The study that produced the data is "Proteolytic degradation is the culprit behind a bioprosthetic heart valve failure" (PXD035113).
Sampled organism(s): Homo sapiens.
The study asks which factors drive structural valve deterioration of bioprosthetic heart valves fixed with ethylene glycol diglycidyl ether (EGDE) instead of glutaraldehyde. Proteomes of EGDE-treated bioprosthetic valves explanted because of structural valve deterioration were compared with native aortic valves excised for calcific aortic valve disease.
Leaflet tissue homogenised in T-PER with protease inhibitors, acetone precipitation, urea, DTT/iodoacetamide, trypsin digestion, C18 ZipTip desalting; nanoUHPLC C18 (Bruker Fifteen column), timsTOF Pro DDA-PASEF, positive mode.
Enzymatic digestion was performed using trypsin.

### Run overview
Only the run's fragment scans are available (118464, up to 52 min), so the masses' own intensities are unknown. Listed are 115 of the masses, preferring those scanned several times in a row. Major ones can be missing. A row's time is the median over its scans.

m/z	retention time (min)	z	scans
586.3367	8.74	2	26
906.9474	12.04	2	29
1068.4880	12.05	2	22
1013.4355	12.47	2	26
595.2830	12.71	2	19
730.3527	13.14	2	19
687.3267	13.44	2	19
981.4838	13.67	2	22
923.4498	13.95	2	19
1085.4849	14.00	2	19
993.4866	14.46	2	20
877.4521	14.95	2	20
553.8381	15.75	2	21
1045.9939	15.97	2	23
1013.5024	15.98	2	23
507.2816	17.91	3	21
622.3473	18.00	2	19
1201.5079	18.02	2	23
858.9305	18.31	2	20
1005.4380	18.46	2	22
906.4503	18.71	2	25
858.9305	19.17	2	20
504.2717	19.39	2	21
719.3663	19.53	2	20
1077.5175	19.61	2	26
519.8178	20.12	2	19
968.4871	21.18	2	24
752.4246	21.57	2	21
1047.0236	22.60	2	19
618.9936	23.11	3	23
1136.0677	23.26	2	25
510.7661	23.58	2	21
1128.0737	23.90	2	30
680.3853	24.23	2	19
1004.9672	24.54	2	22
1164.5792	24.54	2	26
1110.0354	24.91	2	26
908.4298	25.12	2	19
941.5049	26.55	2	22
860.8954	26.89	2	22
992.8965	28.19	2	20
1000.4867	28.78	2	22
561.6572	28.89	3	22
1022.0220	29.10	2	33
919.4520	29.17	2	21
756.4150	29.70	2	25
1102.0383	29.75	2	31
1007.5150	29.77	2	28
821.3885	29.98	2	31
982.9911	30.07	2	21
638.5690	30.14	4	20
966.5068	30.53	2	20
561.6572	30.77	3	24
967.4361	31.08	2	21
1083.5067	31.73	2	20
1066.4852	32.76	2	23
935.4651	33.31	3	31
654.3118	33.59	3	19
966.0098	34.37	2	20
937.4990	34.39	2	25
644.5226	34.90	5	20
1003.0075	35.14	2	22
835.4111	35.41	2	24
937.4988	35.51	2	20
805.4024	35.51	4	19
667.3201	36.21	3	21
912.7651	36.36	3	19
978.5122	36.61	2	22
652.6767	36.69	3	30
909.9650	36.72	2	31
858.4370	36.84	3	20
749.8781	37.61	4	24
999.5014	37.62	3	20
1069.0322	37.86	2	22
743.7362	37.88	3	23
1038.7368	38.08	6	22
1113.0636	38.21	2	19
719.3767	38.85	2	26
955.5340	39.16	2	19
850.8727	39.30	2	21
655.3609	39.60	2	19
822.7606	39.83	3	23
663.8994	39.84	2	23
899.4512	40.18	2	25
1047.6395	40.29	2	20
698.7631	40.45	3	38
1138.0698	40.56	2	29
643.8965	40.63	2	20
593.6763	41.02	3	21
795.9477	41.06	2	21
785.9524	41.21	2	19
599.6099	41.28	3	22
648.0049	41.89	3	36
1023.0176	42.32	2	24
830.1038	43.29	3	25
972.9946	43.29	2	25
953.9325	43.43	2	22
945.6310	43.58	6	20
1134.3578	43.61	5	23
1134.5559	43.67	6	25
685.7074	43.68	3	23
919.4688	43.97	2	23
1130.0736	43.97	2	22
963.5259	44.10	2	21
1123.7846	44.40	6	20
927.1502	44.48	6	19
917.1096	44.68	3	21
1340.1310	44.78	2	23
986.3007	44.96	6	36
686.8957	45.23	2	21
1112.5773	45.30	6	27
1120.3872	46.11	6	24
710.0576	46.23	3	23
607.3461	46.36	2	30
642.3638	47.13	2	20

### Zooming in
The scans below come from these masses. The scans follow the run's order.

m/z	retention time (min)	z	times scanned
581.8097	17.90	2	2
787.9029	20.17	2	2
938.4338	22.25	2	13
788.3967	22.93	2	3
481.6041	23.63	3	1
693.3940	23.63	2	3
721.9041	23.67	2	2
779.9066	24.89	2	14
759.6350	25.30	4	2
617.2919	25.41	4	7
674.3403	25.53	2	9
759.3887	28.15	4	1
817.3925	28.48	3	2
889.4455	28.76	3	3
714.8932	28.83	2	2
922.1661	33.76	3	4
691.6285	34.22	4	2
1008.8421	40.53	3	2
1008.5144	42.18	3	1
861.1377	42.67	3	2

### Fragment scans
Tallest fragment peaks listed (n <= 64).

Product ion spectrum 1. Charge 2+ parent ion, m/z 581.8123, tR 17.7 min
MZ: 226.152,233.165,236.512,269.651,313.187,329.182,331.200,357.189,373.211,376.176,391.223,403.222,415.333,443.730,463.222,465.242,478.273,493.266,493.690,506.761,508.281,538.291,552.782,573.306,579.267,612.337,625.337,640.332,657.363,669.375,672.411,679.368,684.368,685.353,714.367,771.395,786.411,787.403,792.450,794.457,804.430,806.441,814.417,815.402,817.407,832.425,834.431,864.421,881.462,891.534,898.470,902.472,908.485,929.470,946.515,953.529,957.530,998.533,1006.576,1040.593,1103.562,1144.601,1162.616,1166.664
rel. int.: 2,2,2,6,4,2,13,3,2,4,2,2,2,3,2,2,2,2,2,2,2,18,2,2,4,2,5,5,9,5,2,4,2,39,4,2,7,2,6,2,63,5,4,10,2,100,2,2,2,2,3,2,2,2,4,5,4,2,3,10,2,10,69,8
Peak assignments: {"b4^2+": 269.651, "y3-H2O": 313.187, "y3": 331.200, "b3-H2O": 373.211, "b3": 391.223, "b7^2+": 465.242, "y4": 478.273, "b4": 538.291, "precursor-NH3^2+": 573.306, "y5": 625.337, "a5": 657.363, "b5": 685.353, "a6": 804.430, "b6-H2O": 814.417, "b6-NH3": 815.402, "b6": 832.425, "b7": 929.470, "precursor": 1162.616}
Putative peptide: RPHFFFPKS
Est. probability: 0.99

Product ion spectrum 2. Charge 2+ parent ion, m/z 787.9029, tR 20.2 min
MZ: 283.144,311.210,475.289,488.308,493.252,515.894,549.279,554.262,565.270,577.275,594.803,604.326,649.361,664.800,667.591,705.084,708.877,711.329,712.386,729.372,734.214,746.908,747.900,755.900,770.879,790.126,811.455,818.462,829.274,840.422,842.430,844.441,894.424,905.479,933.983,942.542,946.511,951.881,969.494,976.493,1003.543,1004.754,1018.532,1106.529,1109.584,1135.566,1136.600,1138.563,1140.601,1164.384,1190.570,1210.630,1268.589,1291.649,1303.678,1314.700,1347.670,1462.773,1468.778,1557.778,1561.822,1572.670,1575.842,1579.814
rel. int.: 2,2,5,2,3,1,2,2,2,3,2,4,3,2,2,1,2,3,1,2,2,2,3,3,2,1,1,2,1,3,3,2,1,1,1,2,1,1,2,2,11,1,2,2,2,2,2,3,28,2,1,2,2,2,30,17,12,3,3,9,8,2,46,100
Peak assignments: {"b4": 493.252, "precursor-CH4SO^2+": 755.900, "y7": 840.422, "b8": 905.479, "y10": 1210.630, "y11": 1347.670}
Putative peptide: LNHQLEGLTFQM(ox)K
Est. probability: 0.90

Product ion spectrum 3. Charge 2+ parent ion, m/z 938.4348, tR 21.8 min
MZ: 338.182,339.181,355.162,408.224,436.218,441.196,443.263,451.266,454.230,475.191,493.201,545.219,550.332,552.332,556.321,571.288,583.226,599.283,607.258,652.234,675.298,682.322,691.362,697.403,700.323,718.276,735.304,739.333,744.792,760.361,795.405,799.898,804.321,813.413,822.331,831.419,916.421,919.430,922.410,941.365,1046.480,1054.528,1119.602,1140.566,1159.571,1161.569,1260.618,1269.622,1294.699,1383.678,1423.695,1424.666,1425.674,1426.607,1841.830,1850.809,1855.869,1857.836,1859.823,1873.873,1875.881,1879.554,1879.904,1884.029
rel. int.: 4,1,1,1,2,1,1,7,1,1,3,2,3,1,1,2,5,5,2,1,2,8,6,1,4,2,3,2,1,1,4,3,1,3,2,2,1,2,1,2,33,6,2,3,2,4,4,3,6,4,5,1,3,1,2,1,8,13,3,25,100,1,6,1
Peak assignments: {"y2": 338.182, "y3": 451.266, "b4-H2O": 475.191, "b4": 493.201, "y4": 550.332, "y9^2+": 571.288, "b5": 607.258, "y5": 697.403, "b6-NH3": 718.276, "b6": 735.304, "b7-H2O": 804.321, "b7": 822.331, "y8": 1054.528, "y10": 1269.622, "y11": 1383.678}
Putative peptide: YNSQNQSNN(deam)QFVLYR
Est. probability: 0.40
Not ruled out: YNSQNQSN(deam)NQFVLYR [0.30]; YNSQNQSNNQ(deam)FVLYR [0.20]
The site of the modification is ambiguous.

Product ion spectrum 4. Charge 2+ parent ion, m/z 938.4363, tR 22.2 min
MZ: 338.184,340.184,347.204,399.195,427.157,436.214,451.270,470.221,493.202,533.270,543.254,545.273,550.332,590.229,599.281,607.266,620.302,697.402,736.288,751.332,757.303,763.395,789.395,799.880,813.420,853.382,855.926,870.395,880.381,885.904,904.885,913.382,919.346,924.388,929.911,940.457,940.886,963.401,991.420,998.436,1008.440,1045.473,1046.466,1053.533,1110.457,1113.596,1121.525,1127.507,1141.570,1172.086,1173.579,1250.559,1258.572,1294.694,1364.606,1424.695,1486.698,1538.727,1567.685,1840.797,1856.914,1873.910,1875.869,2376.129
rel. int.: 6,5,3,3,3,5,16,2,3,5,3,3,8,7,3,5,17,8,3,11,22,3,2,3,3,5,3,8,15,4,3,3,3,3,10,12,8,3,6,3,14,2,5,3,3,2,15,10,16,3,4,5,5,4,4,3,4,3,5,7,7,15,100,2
Peak assignments: {"y2": 338.184, "y3": 451.270, "b4": 493.202, "y4": 550.332, "b5-H2O": 590.229, "y5": 697.402, "b6": 736.288, "y13^2+": 799.880, "b8-H2O": 919.346, "precursor-NH3^2+": 929.911, "y8": 1053.533, "precursor": 1875.869}
Putative peptide: YNSQN(deam)QSNNQFVLYR
Est. probability: 0.35
Not ruled out: YNSQNQSN(deam)NQFVLYR [0.20]; YNSQNQ(deam)SNNQFVLYR [0.10]; YNSQNQSNN(deam)QFVLYR [0.10]
The site of the modification is ambiguous.

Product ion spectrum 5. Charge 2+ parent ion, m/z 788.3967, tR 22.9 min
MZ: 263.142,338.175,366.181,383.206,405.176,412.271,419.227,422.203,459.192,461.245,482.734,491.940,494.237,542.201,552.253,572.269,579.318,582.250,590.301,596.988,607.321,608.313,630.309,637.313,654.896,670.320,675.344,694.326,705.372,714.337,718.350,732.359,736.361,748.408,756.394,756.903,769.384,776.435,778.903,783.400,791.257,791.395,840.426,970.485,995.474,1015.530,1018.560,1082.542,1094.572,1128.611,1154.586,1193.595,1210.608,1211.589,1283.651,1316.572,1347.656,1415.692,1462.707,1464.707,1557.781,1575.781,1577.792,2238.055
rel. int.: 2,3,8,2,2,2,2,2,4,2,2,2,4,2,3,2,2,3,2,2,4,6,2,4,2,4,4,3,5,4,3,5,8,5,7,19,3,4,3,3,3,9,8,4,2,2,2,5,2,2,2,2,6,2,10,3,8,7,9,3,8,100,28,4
Against scan 2, this peptide measures about 0.99 Da heavier. Shared peaks include that scan's y7, y10 and y11. Shifted by that mass: scan 2's b4 to 494.237.
Peak assignments: {"b3": 366.181, "y6-H2O^2+": 383.206, "y3-NH3": 405.176, "int(GLTF)": 419.227, "y3": 422.203, "b4": 494.237, "y4-NH3": 552.253, "b5-NH3": 590.301, "b5": 607.321, "y5": 670.320, "b6-H2O": 718.350, "b6": 736.361, "precursor-CH4SO^2+": 756.394, "y6": 783.400, "y7": 840.426, "y9-CH4SO": 1018.560, "y9": 1082.542, "b10": 1154.586, "y10-NH3": 1193.595, "y10": 1210.608, "y11": 1347.656, "y12": 1462.707, "precursor": 1575.781}
Putative peptide: LN(deam)HQLEGLTFQM(ox)K
Est. probability: 0.98

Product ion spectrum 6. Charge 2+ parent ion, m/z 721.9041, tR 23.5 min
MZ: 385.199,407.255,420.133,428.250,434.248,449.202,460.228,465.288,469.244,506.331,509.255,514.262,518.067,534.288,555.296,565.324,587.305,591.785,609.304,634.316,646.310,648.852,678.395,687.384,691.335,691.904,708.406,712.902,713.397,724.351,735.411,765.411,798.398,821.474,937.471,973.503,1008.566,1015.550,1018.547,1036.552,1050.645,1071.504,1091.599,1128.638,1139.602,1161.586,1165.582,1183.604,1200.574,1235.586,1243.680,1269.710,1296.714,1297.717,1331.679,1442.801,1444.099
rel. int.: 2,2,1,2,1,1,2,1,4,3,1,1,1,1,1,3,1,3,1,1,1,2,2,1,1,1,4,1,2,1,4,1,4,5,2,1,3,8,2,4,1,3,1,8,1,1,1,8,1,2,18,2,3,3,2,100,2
Peak assignments: {"b4": 428.250, "int(SDVF)": 449.202, "b8-H2O^2+": 460.228, "b8^2+": 469.244, "y4": 506.331, "b11^2+": 648.852, "y6": 708.406, "precursor-H2O^2+": 712.902, "precursor-NH3^2+": 713.397, "b6": 735.411, "y7": 821.474, "b8": 937.471, "y8": 1015.550, "b9-H2O": 1018.547, "b9": 1036.552, "y9": 1128.638, "b10-H2O": 1165.582, "b10": 1183.604, "y10": 1243.680, "b11": 1296.714, "b11 iso1": 1297.717, "precursor": 1442.801}
Putative peptide: AKDLH(cam)LSDVFLK
Est. probability: 0.70
Not ruled out: AKDLHLSD(cam)VFLK [0.05]
The site of the modification is ambiguous.

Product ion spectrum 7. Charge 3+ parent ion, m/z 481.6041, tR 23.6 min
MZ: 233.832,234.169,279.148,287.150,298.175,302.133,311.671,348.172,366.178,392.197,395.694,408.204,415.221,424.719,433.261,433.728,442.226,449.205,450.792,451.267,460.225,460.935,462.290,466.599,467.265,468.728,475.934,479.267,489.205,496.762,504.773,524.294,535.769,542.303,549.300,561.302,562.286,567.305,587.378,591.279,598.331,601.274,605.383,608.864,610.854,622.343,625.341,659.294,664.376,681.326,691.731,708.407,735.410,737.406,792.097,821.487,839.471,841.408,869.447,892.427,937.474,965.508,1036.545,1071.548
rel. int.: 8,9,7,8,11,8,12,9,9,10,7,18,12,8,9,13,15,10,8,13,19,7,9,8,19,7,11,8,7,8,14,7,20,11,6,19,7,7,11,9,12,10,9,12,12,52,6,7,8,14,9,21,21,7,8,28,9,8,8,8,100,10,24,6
Peak assignments: none made
Putative peptide: unidentified

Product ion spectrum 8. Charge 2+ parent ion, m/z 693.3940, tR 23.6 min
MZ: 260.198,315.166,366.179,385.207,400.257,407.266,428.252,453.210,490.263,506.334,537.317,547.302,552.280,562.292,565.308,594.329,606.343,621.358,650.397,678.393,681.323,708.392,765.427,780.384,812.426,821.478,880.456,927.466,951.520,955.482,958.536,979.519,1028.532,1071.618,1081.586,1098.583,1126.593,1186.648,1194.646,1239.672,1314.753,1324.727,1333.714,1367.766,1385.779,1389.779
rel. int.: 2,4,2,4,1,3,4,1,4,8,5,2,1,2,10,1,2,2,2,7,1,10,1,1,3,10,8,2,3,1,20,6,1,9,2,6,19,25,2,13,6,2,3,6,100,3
Peak assignments: {"y2": 260.198, "b3": 315.166, "int(DLH)": 366.179, "a4": 400.257, "y3": 407.266, "b4": 428.252, "int(HLSD)": 453.210, "b9^2+": 490.263, "y4": 506.334, "a5": 537.317, "b5-H2O": 547.302, "b5": 565.308, "y5": 621.358, "a6": 650.397, "b6": 678.393, "y6": 708.392, "b7": 765.427, "y7": 821.478, "b8": 880.456, "a9": 951.520, "y8": 958.536, "b9": 979.519, "y9": 1071.618, "b10": 1126.593, "y10": 1186.648, "b11": 1239.672, "y11": 1314.753, "precursor": 1385.779}
Putative peptide: AKDLHLSDVFLK
Est. probability: 0.99

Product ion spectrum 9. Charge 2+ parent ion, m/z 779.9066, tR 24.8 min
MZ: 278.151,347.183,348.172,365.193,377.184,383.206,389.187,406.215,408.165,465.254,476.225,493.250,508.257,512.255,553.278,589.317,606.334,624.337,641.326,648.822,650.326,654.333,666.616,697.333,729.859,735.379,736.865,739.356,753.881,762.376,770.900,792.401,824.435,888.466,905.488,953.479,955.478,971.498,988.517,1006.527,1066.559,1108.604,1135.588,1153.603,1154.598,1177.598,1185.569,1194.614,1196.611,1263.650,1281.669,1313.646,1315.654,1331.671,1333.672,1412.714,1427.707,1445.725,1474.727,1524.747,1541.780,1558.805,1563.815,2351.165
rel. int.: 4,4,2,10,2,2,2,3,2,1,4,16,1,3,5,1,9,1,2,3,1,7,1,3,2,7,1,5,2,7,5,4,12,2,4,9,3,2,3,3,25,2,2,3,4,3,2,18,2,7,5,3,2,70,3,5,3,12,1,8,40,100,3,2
Against scan 2, this peptide measures about 15.99 Da lighter. Recurring here: that scan's b4 and b8. Shifted by that mass: that scan's y7 to 824.435, y10 to 1194.614, y11 to 1331.671.
Peak assignments: {"y2": 278.151, "b3-H2O": 347.183, "b3-NH3": 348.172, "b3": 365.193, "int(TFQ)": 377.184, "y3-NH3": 389.187, "y3": 406.215, "a4": 465.254, "b4-NH3": 476.225, "b4": 493.250, "y4": 553.278, "b5-NH3": 589.317, "b5": 606.334, "b11^2+": 641.326, "y5": 654.333, "b6": 735.379, "precursor-H2O^2+": 770.900, "b7": 792.401, "y7": 824.435, "b8-NH3": 888.466, "b8": 905.488, "y8": 953.479, "b9-H2O": 988.517, "b9": 1006.527, "y9": 1066.559, "b10-H2O": 1135.588, "b10": 1153.603, "y10-NH3": 1177.598, "y10": 1194.614, "b11-H2O": 1263.650, "b11": 1281.669, "y11-H2O": 1313.646, "y11": 1331.671, "b12": 1412.714, "y12-H2O": 1427.707, "y12": 1445.725, "precursor": 1558.805}
Putative peptide: LNHQLEGLTFQMK
Est. probability: 0.99

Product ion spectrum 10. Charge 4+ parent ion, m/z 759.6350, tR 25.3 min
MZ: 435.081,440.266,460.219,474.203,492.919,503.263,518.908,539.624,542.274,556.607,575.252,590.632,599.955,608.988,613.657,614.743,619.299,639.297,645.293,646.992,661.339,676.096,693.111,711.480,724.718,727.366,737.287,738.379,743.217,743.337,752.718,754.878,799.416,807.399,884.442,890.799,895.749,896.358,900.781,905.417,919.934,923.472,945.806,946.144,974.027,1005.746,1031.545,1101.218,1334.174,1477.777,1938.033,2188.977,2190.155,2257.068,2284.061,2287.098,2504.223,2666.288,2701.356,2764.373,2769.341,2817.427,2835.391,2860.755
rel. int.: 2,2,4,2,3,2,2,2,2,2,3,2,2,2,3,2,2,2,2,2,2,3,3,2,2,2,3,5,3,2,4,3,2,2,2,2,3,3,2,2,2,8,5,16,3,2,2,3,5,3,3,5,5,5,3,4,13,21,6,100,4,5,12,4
Peak assignments: none made
Putative peptide: unknown

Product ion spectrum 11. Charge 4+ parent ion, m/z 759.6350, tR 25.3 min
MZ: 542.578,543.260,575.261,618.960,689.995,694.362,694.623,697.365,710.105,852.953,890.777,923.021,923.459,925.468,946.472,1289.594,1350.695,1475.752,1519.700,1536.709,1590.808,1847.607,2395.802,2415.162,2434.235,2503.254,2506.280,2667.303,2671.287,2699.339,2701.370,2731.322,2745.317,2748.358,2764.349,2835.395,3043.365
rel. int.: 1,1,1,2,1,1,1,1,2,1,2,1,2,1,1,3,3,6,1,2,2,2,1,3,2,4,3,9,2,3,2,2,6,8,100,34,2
Peak assignments: {"b18^3+": 689.995, "y5": 697.365, "y12": 1475.752, "y13": 1590.808, "y20-H2O": 2415.162, "y22": 2667.303, "y23": 2764.349, "y24": 2835.395}
Putative peptide: SLAPYAQDTQEKLN(deam)HQLEGLTFQM(ox)KK
Est. probability: 0.45
Not ruled out: SLAPYAQ(deam)DTQEKLNHQLEGLTFQM(ox)KK [0.05]; SLAPYAQDTQ(deam)EKLNHQLEGLTFQM(ox)KK [0.05]
The site of the modification is ambiguous.

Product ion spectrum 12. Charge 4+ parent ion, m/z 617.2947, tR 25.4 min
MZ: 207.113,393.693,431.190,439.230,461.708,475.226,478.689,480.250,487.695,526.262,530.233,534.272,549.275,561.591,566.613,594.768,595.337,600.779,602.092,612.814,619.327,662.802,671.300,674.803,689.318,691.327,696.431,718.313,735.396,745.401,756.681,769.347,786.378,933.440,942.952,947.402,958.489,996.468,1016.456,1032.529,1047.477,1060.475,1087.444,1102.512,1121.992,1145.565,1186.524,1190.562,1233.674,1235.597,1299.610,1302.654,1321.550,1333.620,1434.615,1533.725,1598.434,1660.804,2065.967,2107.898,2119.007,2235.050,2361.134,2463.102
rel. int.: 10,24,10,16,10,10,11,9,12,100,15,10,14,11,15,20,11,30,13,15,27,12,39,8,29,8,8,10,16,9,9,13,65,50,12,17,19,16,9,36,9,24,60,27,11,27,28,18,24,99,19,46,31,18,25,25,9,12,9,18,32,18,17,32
Peak assignments: {"a2": 207.113, "y6^2+": 393.693, "y3": 439.230, "y4": 526.262, "y5": 689.318, "y6-NH3": 769.347, "y6": 786.378, "y7": 933.440, "y15^2+": 942.952, "y16^2+": 1016.456, "y8": 1032.529, "b11": 1321.550, "b13": 1533.725, "y13": 1660.804, "y17": 2119.007}
Putative peptide: AYISM(ox)HSYSQHIVFPYSYTR
Est. probability: 0.99

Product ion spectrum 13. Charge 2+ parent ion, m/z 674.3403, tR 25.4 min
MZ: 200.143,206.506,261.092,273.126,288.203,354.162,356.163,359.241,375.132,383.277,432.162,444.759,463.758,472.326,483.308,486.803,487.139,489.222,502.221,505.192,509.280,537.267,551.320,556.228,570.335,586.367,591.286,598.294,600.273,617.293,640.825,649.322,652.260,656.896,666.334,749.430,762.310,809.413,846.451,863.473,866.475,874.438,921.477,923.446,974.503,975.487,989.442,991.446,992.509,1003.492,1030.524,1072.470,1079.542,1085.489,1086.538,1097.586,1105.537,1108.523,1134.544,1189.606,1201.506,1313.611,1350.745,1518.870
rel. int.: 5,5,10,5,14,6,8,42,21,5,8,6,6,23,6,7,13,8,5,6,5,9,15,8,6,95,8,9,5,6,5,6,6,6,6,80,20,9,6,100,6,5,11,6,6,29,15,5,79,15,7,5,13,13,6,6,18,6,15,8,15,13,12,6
Peak assignments: {"int(ME)": 261.092, "y2": 288.203, "b3": 356.163, "y3": 359.241, "int(MEN)": 375.132, "y4": 472.326, "y5": 586.367, "y6": 749.430, "b6": 762.310, "y7-NH3": 846.451, "y7": 863.473, "y8-H2O": 974.503, "y8-NH3": 975.487, "b8": 989.442, "y8": 992.509, "y9-H2O": 1105.537}
Putative peptide: E(-h2o)IMENYNIALR
Est. probability: 0.80

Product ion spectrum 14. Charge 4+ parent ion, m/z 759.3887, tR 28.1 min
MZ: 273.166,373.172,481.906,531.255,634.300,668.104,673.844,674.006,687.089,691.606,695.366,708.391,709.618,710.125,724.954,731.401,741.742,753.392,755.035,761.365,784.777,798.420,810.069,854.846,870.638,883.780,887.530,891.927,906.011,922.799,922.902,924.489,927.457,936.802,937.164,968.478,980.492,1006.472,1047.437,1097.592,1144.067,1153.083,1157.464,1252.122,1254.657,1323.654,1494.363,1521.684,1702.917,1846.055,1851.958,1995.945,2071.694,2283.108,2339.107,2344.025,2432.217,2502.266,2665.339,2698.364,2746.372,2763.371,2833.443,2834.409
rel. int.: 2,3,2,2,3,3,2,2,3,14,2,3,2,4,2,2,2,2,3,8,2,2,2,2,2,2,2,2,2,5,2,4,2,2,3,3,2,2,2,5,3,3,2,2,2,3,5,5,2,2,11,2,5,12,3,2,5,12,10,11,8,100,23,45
Peak assignments: {"y6": 798.420, "y19-NH3^2+": 1144.067, "y21^2+": 1252.122, "y14": 1702.917, "y20": 2432.217, "y23-NH3": 2746.372, "y23": 2763.371, "y24": 2834.409}
Putative peptide: SLAPYAQDTQEKLNHQLEGLTFQM(ox)KK
Est. probability: 0.60

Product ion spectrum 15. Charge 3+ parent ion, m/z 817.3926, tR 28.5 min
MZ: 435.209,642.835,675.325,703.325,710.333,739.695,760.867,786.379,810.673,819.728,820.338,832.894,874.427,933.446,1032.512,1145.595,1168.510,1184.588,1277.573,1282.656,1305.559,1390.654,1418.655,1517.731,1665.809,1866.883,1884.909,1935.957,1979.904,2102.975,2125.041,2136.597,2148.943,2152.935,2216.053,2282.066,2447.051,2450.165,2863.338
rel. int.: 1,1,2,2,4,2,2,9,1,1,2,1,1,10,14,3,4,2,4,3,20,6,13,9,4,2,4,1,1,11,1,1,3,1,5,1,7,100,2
Against scan 12, the neutral mass is about 15.99 Da lighter. The peaks in common include that scan's y6, y7 and y8. Moved by the same mass: that scan's b11 to 1305.559, b13 to 1517.731, y17 to 2102.975.
Peak assignments: {"a6": 675.325, "b6": 703.325, "y6": 786.379, "b14^2+": 832.894, "y14^2+": 874.427, "y7": 933.446, "y8": 1032.512, "y9": 1145.595, "b10": 1168.510, "a11": 1277.573, "y10": 1282.656, "b11": 1305.559, "a12": 1390.654, "b12": 1418.655, "b13": 1517.731, "y15-H2O": 1866.883, "y15": 1884.909, "y17": 2102.975, "y18": 2216.053, "precursor": 2450.165}
Putative peptide: AYISMHSYSQHIVFPYSYTR
Est. probability: 0.90

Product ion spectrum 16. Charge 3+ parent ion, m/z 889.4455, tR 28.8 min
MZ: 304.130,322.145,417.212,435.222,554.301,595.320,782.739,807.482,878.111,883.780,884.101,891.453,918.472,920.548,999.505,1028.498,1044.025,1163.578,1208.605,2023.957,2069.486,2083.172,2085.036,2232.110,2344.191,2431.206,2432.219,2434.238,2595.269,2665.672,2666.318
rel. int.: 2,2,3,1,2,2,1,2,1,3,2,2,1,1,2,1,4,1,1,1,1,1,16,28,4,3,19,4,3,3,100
Peak assignments: {"b3-H2O": 304.130, "b3": 322.145, "b4-H2O": 417.212, "b4": 435.222, "y4": 595.320, "y6": 807.482, "precursor-NH3^3+": 883.780, "y7": 920.548, "y16^2+": 999.505, "y17": 2085.036, "y18": 2232.110, "y20": 2432.219, "y21": 2595.269, "precursor": 2666.318}
Putative peptide: AYSLFSYNTQGRDNELLVYKER
Est. probability: 0.90

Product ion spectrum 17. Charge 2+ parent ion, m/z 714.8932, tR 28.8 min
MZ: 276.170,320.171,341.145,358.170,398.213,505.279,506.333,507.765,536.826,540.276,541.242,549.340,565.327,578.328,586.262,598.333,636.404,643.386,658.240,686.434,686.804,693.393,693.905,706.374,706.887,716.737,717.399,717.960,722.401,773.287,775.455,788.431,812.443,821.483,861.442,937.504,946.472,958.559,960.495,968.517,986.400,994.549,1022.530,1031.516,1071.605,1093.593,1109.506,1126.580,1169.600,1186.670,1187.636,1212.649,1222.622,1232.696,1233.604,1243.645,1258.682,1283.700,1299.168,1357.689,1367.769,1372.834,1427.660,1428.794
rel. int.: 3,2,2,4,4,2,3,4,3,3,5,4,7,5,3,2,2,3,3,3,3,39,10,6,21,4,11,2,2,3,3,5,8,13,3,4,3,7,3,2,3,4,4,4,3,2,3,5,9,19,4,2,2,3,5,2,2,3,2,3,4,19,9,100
Peak assignments: {"b3-NH3": 341.145, "b3": 358.170, "y4": 506.333, "precursor-NH3^2+": 706.374, "y7": 821.483, "b9": 1022.530, "y9": 1071.605, "b10": 1169.600, "y10": 1186.670, "precursor": 1428.794}
Putative peptide: (carb)-AKDLHLSDVFLK
Est. probability: 0.35

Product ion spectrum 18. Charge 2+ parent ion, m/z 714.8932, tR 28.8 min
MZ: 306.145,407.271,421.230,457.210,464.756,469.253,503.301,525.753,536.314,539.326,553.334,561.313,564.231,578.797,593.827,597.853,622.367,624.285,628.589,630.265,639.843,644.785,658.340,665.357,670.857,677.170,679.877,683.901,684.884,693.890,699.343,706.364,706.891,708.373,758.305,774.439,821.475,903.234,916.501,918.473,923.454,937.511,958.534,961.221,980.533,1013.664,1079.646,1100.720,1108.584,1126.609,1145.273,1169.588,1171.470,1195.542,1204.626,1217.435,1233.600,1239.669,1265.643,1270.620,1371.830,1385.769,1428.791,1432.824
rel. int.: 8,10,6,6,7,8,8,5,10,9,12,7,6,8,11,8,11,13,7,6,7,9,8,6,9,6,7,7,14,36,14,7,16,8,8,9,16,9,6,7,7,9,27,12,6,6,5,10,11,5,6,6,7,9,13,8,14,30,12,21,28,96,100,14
Peak assignments: {"y3": 407.271, "y9^2+": 536.314, "y10^2+": 593.827, "y7": 821.475, "b8": 923.454, "y8": 958.534, "b10": 1169.588, "b11-NH3": 1265.643, "precursor": 1428.791}
Putative peptide: (carb)-AKDLHLSDVFLK
Est. probability: 0.25
Not ruled out: AK(carb)DLHLSDVFLK [0.15]
The site of the modification is ambiguous.

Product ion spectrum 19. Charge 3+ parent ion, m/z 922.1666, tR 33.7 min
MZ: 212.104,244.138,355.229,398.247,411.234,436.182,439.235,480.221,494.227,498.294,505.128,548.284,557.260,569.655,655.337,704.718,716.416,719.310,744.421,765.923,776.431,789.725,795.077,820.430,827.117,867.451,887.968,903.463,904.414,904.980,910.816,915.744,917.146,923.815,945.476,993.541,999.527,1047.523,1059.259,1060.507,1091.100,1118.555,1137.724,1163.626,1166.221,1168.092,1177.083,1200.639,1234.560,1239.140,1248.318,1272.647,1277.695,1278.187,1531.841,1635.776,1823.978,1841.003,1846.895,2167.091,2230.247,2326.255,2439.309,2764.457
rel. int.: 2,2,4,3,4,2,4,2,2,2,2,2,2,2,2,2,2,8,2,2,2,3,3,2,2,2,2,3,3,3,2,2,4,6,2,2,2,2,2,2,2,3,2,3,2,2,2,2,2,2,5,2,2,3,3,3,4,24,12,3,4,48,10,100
Peak assignments: {"b2": 212.104, "a4": 411.234, "b4": 439.235, "y6": 716.416, "y13^2+": 744.421, "b9-NH3": 945.476, "y18-NH3^2+": 993.541, "b10-NH3": 1060.507, "y21^2+": 1163.626, "y21": 2326.255, "y22": 2439.309, "precursor": 2764.457}
Putative peptide: NPNLPPETVDSLKNILTSN(deam)NIDVKK
Est. probability: 0.20
Not ruled out: NPNLPPETVDSLKN(deam)ILTSNNIDVKK [0.20]
The site of the modification is ambiguous.

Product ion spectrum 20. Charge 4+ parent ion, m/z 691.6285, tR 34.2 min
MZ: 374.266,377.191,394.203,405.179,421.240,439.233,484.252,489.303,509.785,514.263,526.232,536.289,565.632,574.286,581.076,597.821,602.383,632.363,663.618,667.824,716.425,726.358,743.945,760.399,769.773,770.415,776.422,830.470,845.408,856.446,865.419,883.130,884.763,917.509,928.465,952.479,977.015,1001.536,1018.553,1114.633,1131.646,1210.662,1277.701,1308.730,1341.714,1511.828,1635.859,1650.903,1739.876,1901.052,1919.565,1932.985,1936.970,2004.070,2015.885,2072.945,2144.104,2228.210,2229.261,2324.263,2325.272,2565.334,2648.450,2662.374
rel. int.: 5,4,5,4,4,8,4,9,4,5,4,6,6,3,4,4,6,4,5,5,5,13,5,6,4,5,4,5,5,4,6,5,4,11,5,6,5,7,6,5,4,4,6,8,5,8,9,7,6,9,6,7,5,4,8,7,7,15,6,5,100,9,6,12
Peak assignments: {"b4": 439.233, "y4": 489.303, "y9^2+": 509.785, "b5": 536.289, "y5": 602.383, "y6": 716.425, "y13^2+": 743.945, "b14^2+": 760.399, "y7": 830.470, "b8-H2O": 845.408, "y8": 917.509, "y9-NH3": 1001.536, "y9": 1018.553, "y10": 1131.646, "y22-H2O^2+": 1210.662, "y12-NH3": 1341.714, "y17": 1901.052, "b20-H2O": 2144.104, "y20": 2228.210, "y21": 2325.272}
Putative peptide: NPNLPPETVDSLKNILTSNNIDVKK
Est. probability: 0.99

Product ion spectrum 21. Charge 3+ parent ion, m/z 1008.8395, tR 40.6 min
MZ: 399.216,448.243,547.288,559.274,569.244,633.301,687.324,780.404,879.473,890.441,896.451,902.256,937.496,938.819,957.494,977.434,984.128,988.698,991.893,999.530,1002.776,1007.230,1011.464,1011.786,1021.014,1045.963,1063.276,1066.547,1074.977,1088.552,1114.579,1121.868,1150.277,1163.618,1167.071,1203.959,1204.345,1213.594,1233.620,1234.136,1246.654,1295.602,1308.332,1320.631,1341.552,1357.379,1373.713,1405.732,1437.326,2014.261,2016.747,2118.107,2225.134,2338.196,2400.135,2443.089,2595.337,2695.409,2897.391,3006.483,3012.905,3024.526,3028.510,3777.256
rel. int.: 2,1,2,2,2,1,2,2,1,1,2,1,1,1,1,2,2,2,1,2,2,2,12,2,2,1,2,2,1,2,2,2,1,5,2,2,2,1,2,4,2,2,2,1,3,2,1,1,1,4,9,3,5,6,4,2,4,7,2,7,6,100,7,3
Peak assignments: {"b5": 559.274, "b6": 687.324, "y16^2+": 890.441, "b8-H2O": 896.451, "b18-NH3^2+": 999.530, "y22^2+": 1233.620, "y12": 1295.602, "b12": 1373.713, "y20": 2225.134, "y21": 2338.196, "y24": 2695.409, "precursor": 3024.526}
Putative peptide: SELTQQLNALFQDKLGEVN(deam)TYAGDLQK
Est. probability: 0.45
Not ruled out: SELTQQLNALFQDKLGEVNTYAGDLQ(deam)K [0.20]
The site of the modification is ambiguous.

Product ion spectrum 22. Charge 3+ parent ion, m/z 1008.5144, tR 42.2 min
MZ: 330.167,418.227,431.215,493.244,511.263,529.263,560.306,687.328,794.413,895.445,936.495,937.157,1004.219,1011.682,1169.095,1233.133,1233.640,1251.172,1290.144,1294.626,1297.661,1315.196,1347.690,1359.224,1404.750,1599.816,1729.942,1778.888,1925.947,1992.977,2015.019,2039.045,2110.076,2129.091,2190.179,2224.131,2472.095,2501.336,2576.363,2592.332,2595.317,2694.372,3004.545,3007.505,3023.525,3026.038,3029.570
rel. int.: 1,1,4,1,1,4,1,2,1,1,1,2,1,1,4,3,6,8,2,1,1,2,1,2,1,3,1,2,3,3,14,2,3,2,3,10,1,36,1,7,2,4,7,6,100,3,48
Peak assignments: {"b3": 330.167, "b4": 431.215, "y5": 560.306, "b6": 687.328, "y7": 794.413, "y8": 895.445, "y25^3+": 936.495, "y21^2+": 1169.095, "y22^2+": 1233.133, "y22^2+ iso1": 1233.640, "y12": 1294.626, "y24^2+": 1347.690, "b14-NH3": 1599.816, "b15": 1729.942, "y16": 1778.888, "y17": 1925.947, "b18": 2015.019, "y18": 2039.045, "y19": 2110.076, "b19": 2129.091, "y20": 2224.131, "y24": 2694.372, "precursor": 3023.525}
Putative peptide: SELTQQLNALFQDKLGEVNTYAGDLQK
Est. probability: 0.99

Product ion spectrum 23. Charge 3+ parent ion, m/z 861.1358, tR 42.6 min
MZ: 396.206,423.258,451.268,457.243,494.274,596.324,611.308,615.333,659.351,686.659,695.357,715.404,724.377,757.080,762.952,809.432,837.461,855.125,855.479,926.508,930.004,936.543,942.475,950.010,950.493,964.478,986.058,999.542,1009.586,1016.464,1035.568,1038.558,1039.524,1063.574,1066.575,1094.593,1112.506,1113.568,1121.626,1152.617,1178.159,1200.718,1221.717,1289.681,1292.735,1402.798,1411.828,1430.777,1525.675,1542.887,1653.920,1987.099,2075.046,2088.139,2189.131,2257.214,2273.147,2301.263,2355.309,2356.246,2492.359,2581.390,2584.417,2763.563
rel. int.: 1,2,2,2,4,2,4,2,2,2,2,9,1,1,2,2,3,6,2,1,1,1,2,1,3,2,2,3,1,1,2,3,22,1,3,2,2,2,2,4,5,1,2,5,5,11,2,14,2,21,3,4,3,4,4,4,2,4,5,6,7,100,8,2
Peak assignments: {"b4": 451.268, "y5": 494.274, "b5": 611.308, "b13^2+": 715.404, "b6": 724.377, "b14-H2O^2+": 762.952, "b7": 837.461, "precursor-H2O^3+": 855.125, "b8": 936.543, "y9": 942.475, "y19^2+": 986.058, "b19-H2O^2+": 1035.568, "y10": 1039.524, "y11": 1152.617, "b22^2+": 1178.159, "b11": 1221.717, "y12": 1289.681, "b12": 1292.735, "b14": 1542.887, "b18": 1987.099, "b19": 2088.139, "b22": 2355.309, "b23": 2492.359, "precursor": 2581.390}
Putative peptide: LLSHC(cam)LLVTLAAHLPAEFTPAVHA
Est. probability: 0.99

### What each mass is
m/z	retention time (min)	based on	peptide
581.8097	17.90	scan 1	RPHFFFPKS
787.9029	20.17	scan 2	LNHQLEGLTFQM(ox)K
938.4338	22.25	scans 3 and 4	YNSQNQSNN(deam)QFVLYR (site uncertain)
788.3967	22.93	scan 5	LN(deam)HQLEGLTFQM(ox)K
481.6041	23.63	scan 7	not assigned
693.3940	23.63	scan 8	AKDLHLSDVFLK
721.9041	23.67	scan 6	AKDLH(cam)LSDVFLK (uncertain)
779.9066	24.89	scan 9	LNHQLEGLTFQMK
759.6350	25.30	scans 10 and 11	SLAPYAQDTQEKLN(deam)HQLEGLTFQM(ox)KK (only a guess)
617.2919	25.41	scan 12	AYISM(ox)HSYSQHIVFPYSYTR
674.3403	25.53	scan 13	E(-h2o)IMENYNIALR (uncertain)
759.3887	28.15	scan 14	SLAPYAQDTQEKLNHQLEGLTFQM(ox)KK (uncertain)
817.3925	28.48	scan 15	AYISMHSYSQHIVFPYSYTR
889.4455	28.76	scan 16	AYSLFSYNTQGRDNELLVYKER
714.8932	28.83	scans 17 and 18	(carb)-AKDLHLSDVFLK (only a guess)
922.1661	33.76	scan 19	NPNLPPETVDSLKNILTSN(deam)NIDVKK (only a guess)
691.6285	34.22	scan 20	NPNLPPETVDSLKNILTSNNIDVKK
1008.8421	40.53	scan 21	SELTQQLNALFQDKLGEVN(deam)TYAGDLQK (only a guess)
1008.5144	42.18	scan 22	SELTQQLNALFQDKLGEVNTYAGDLQK
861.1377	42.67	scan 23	LLSHC(cam)LLVTLAAHLPAEFTPAVHA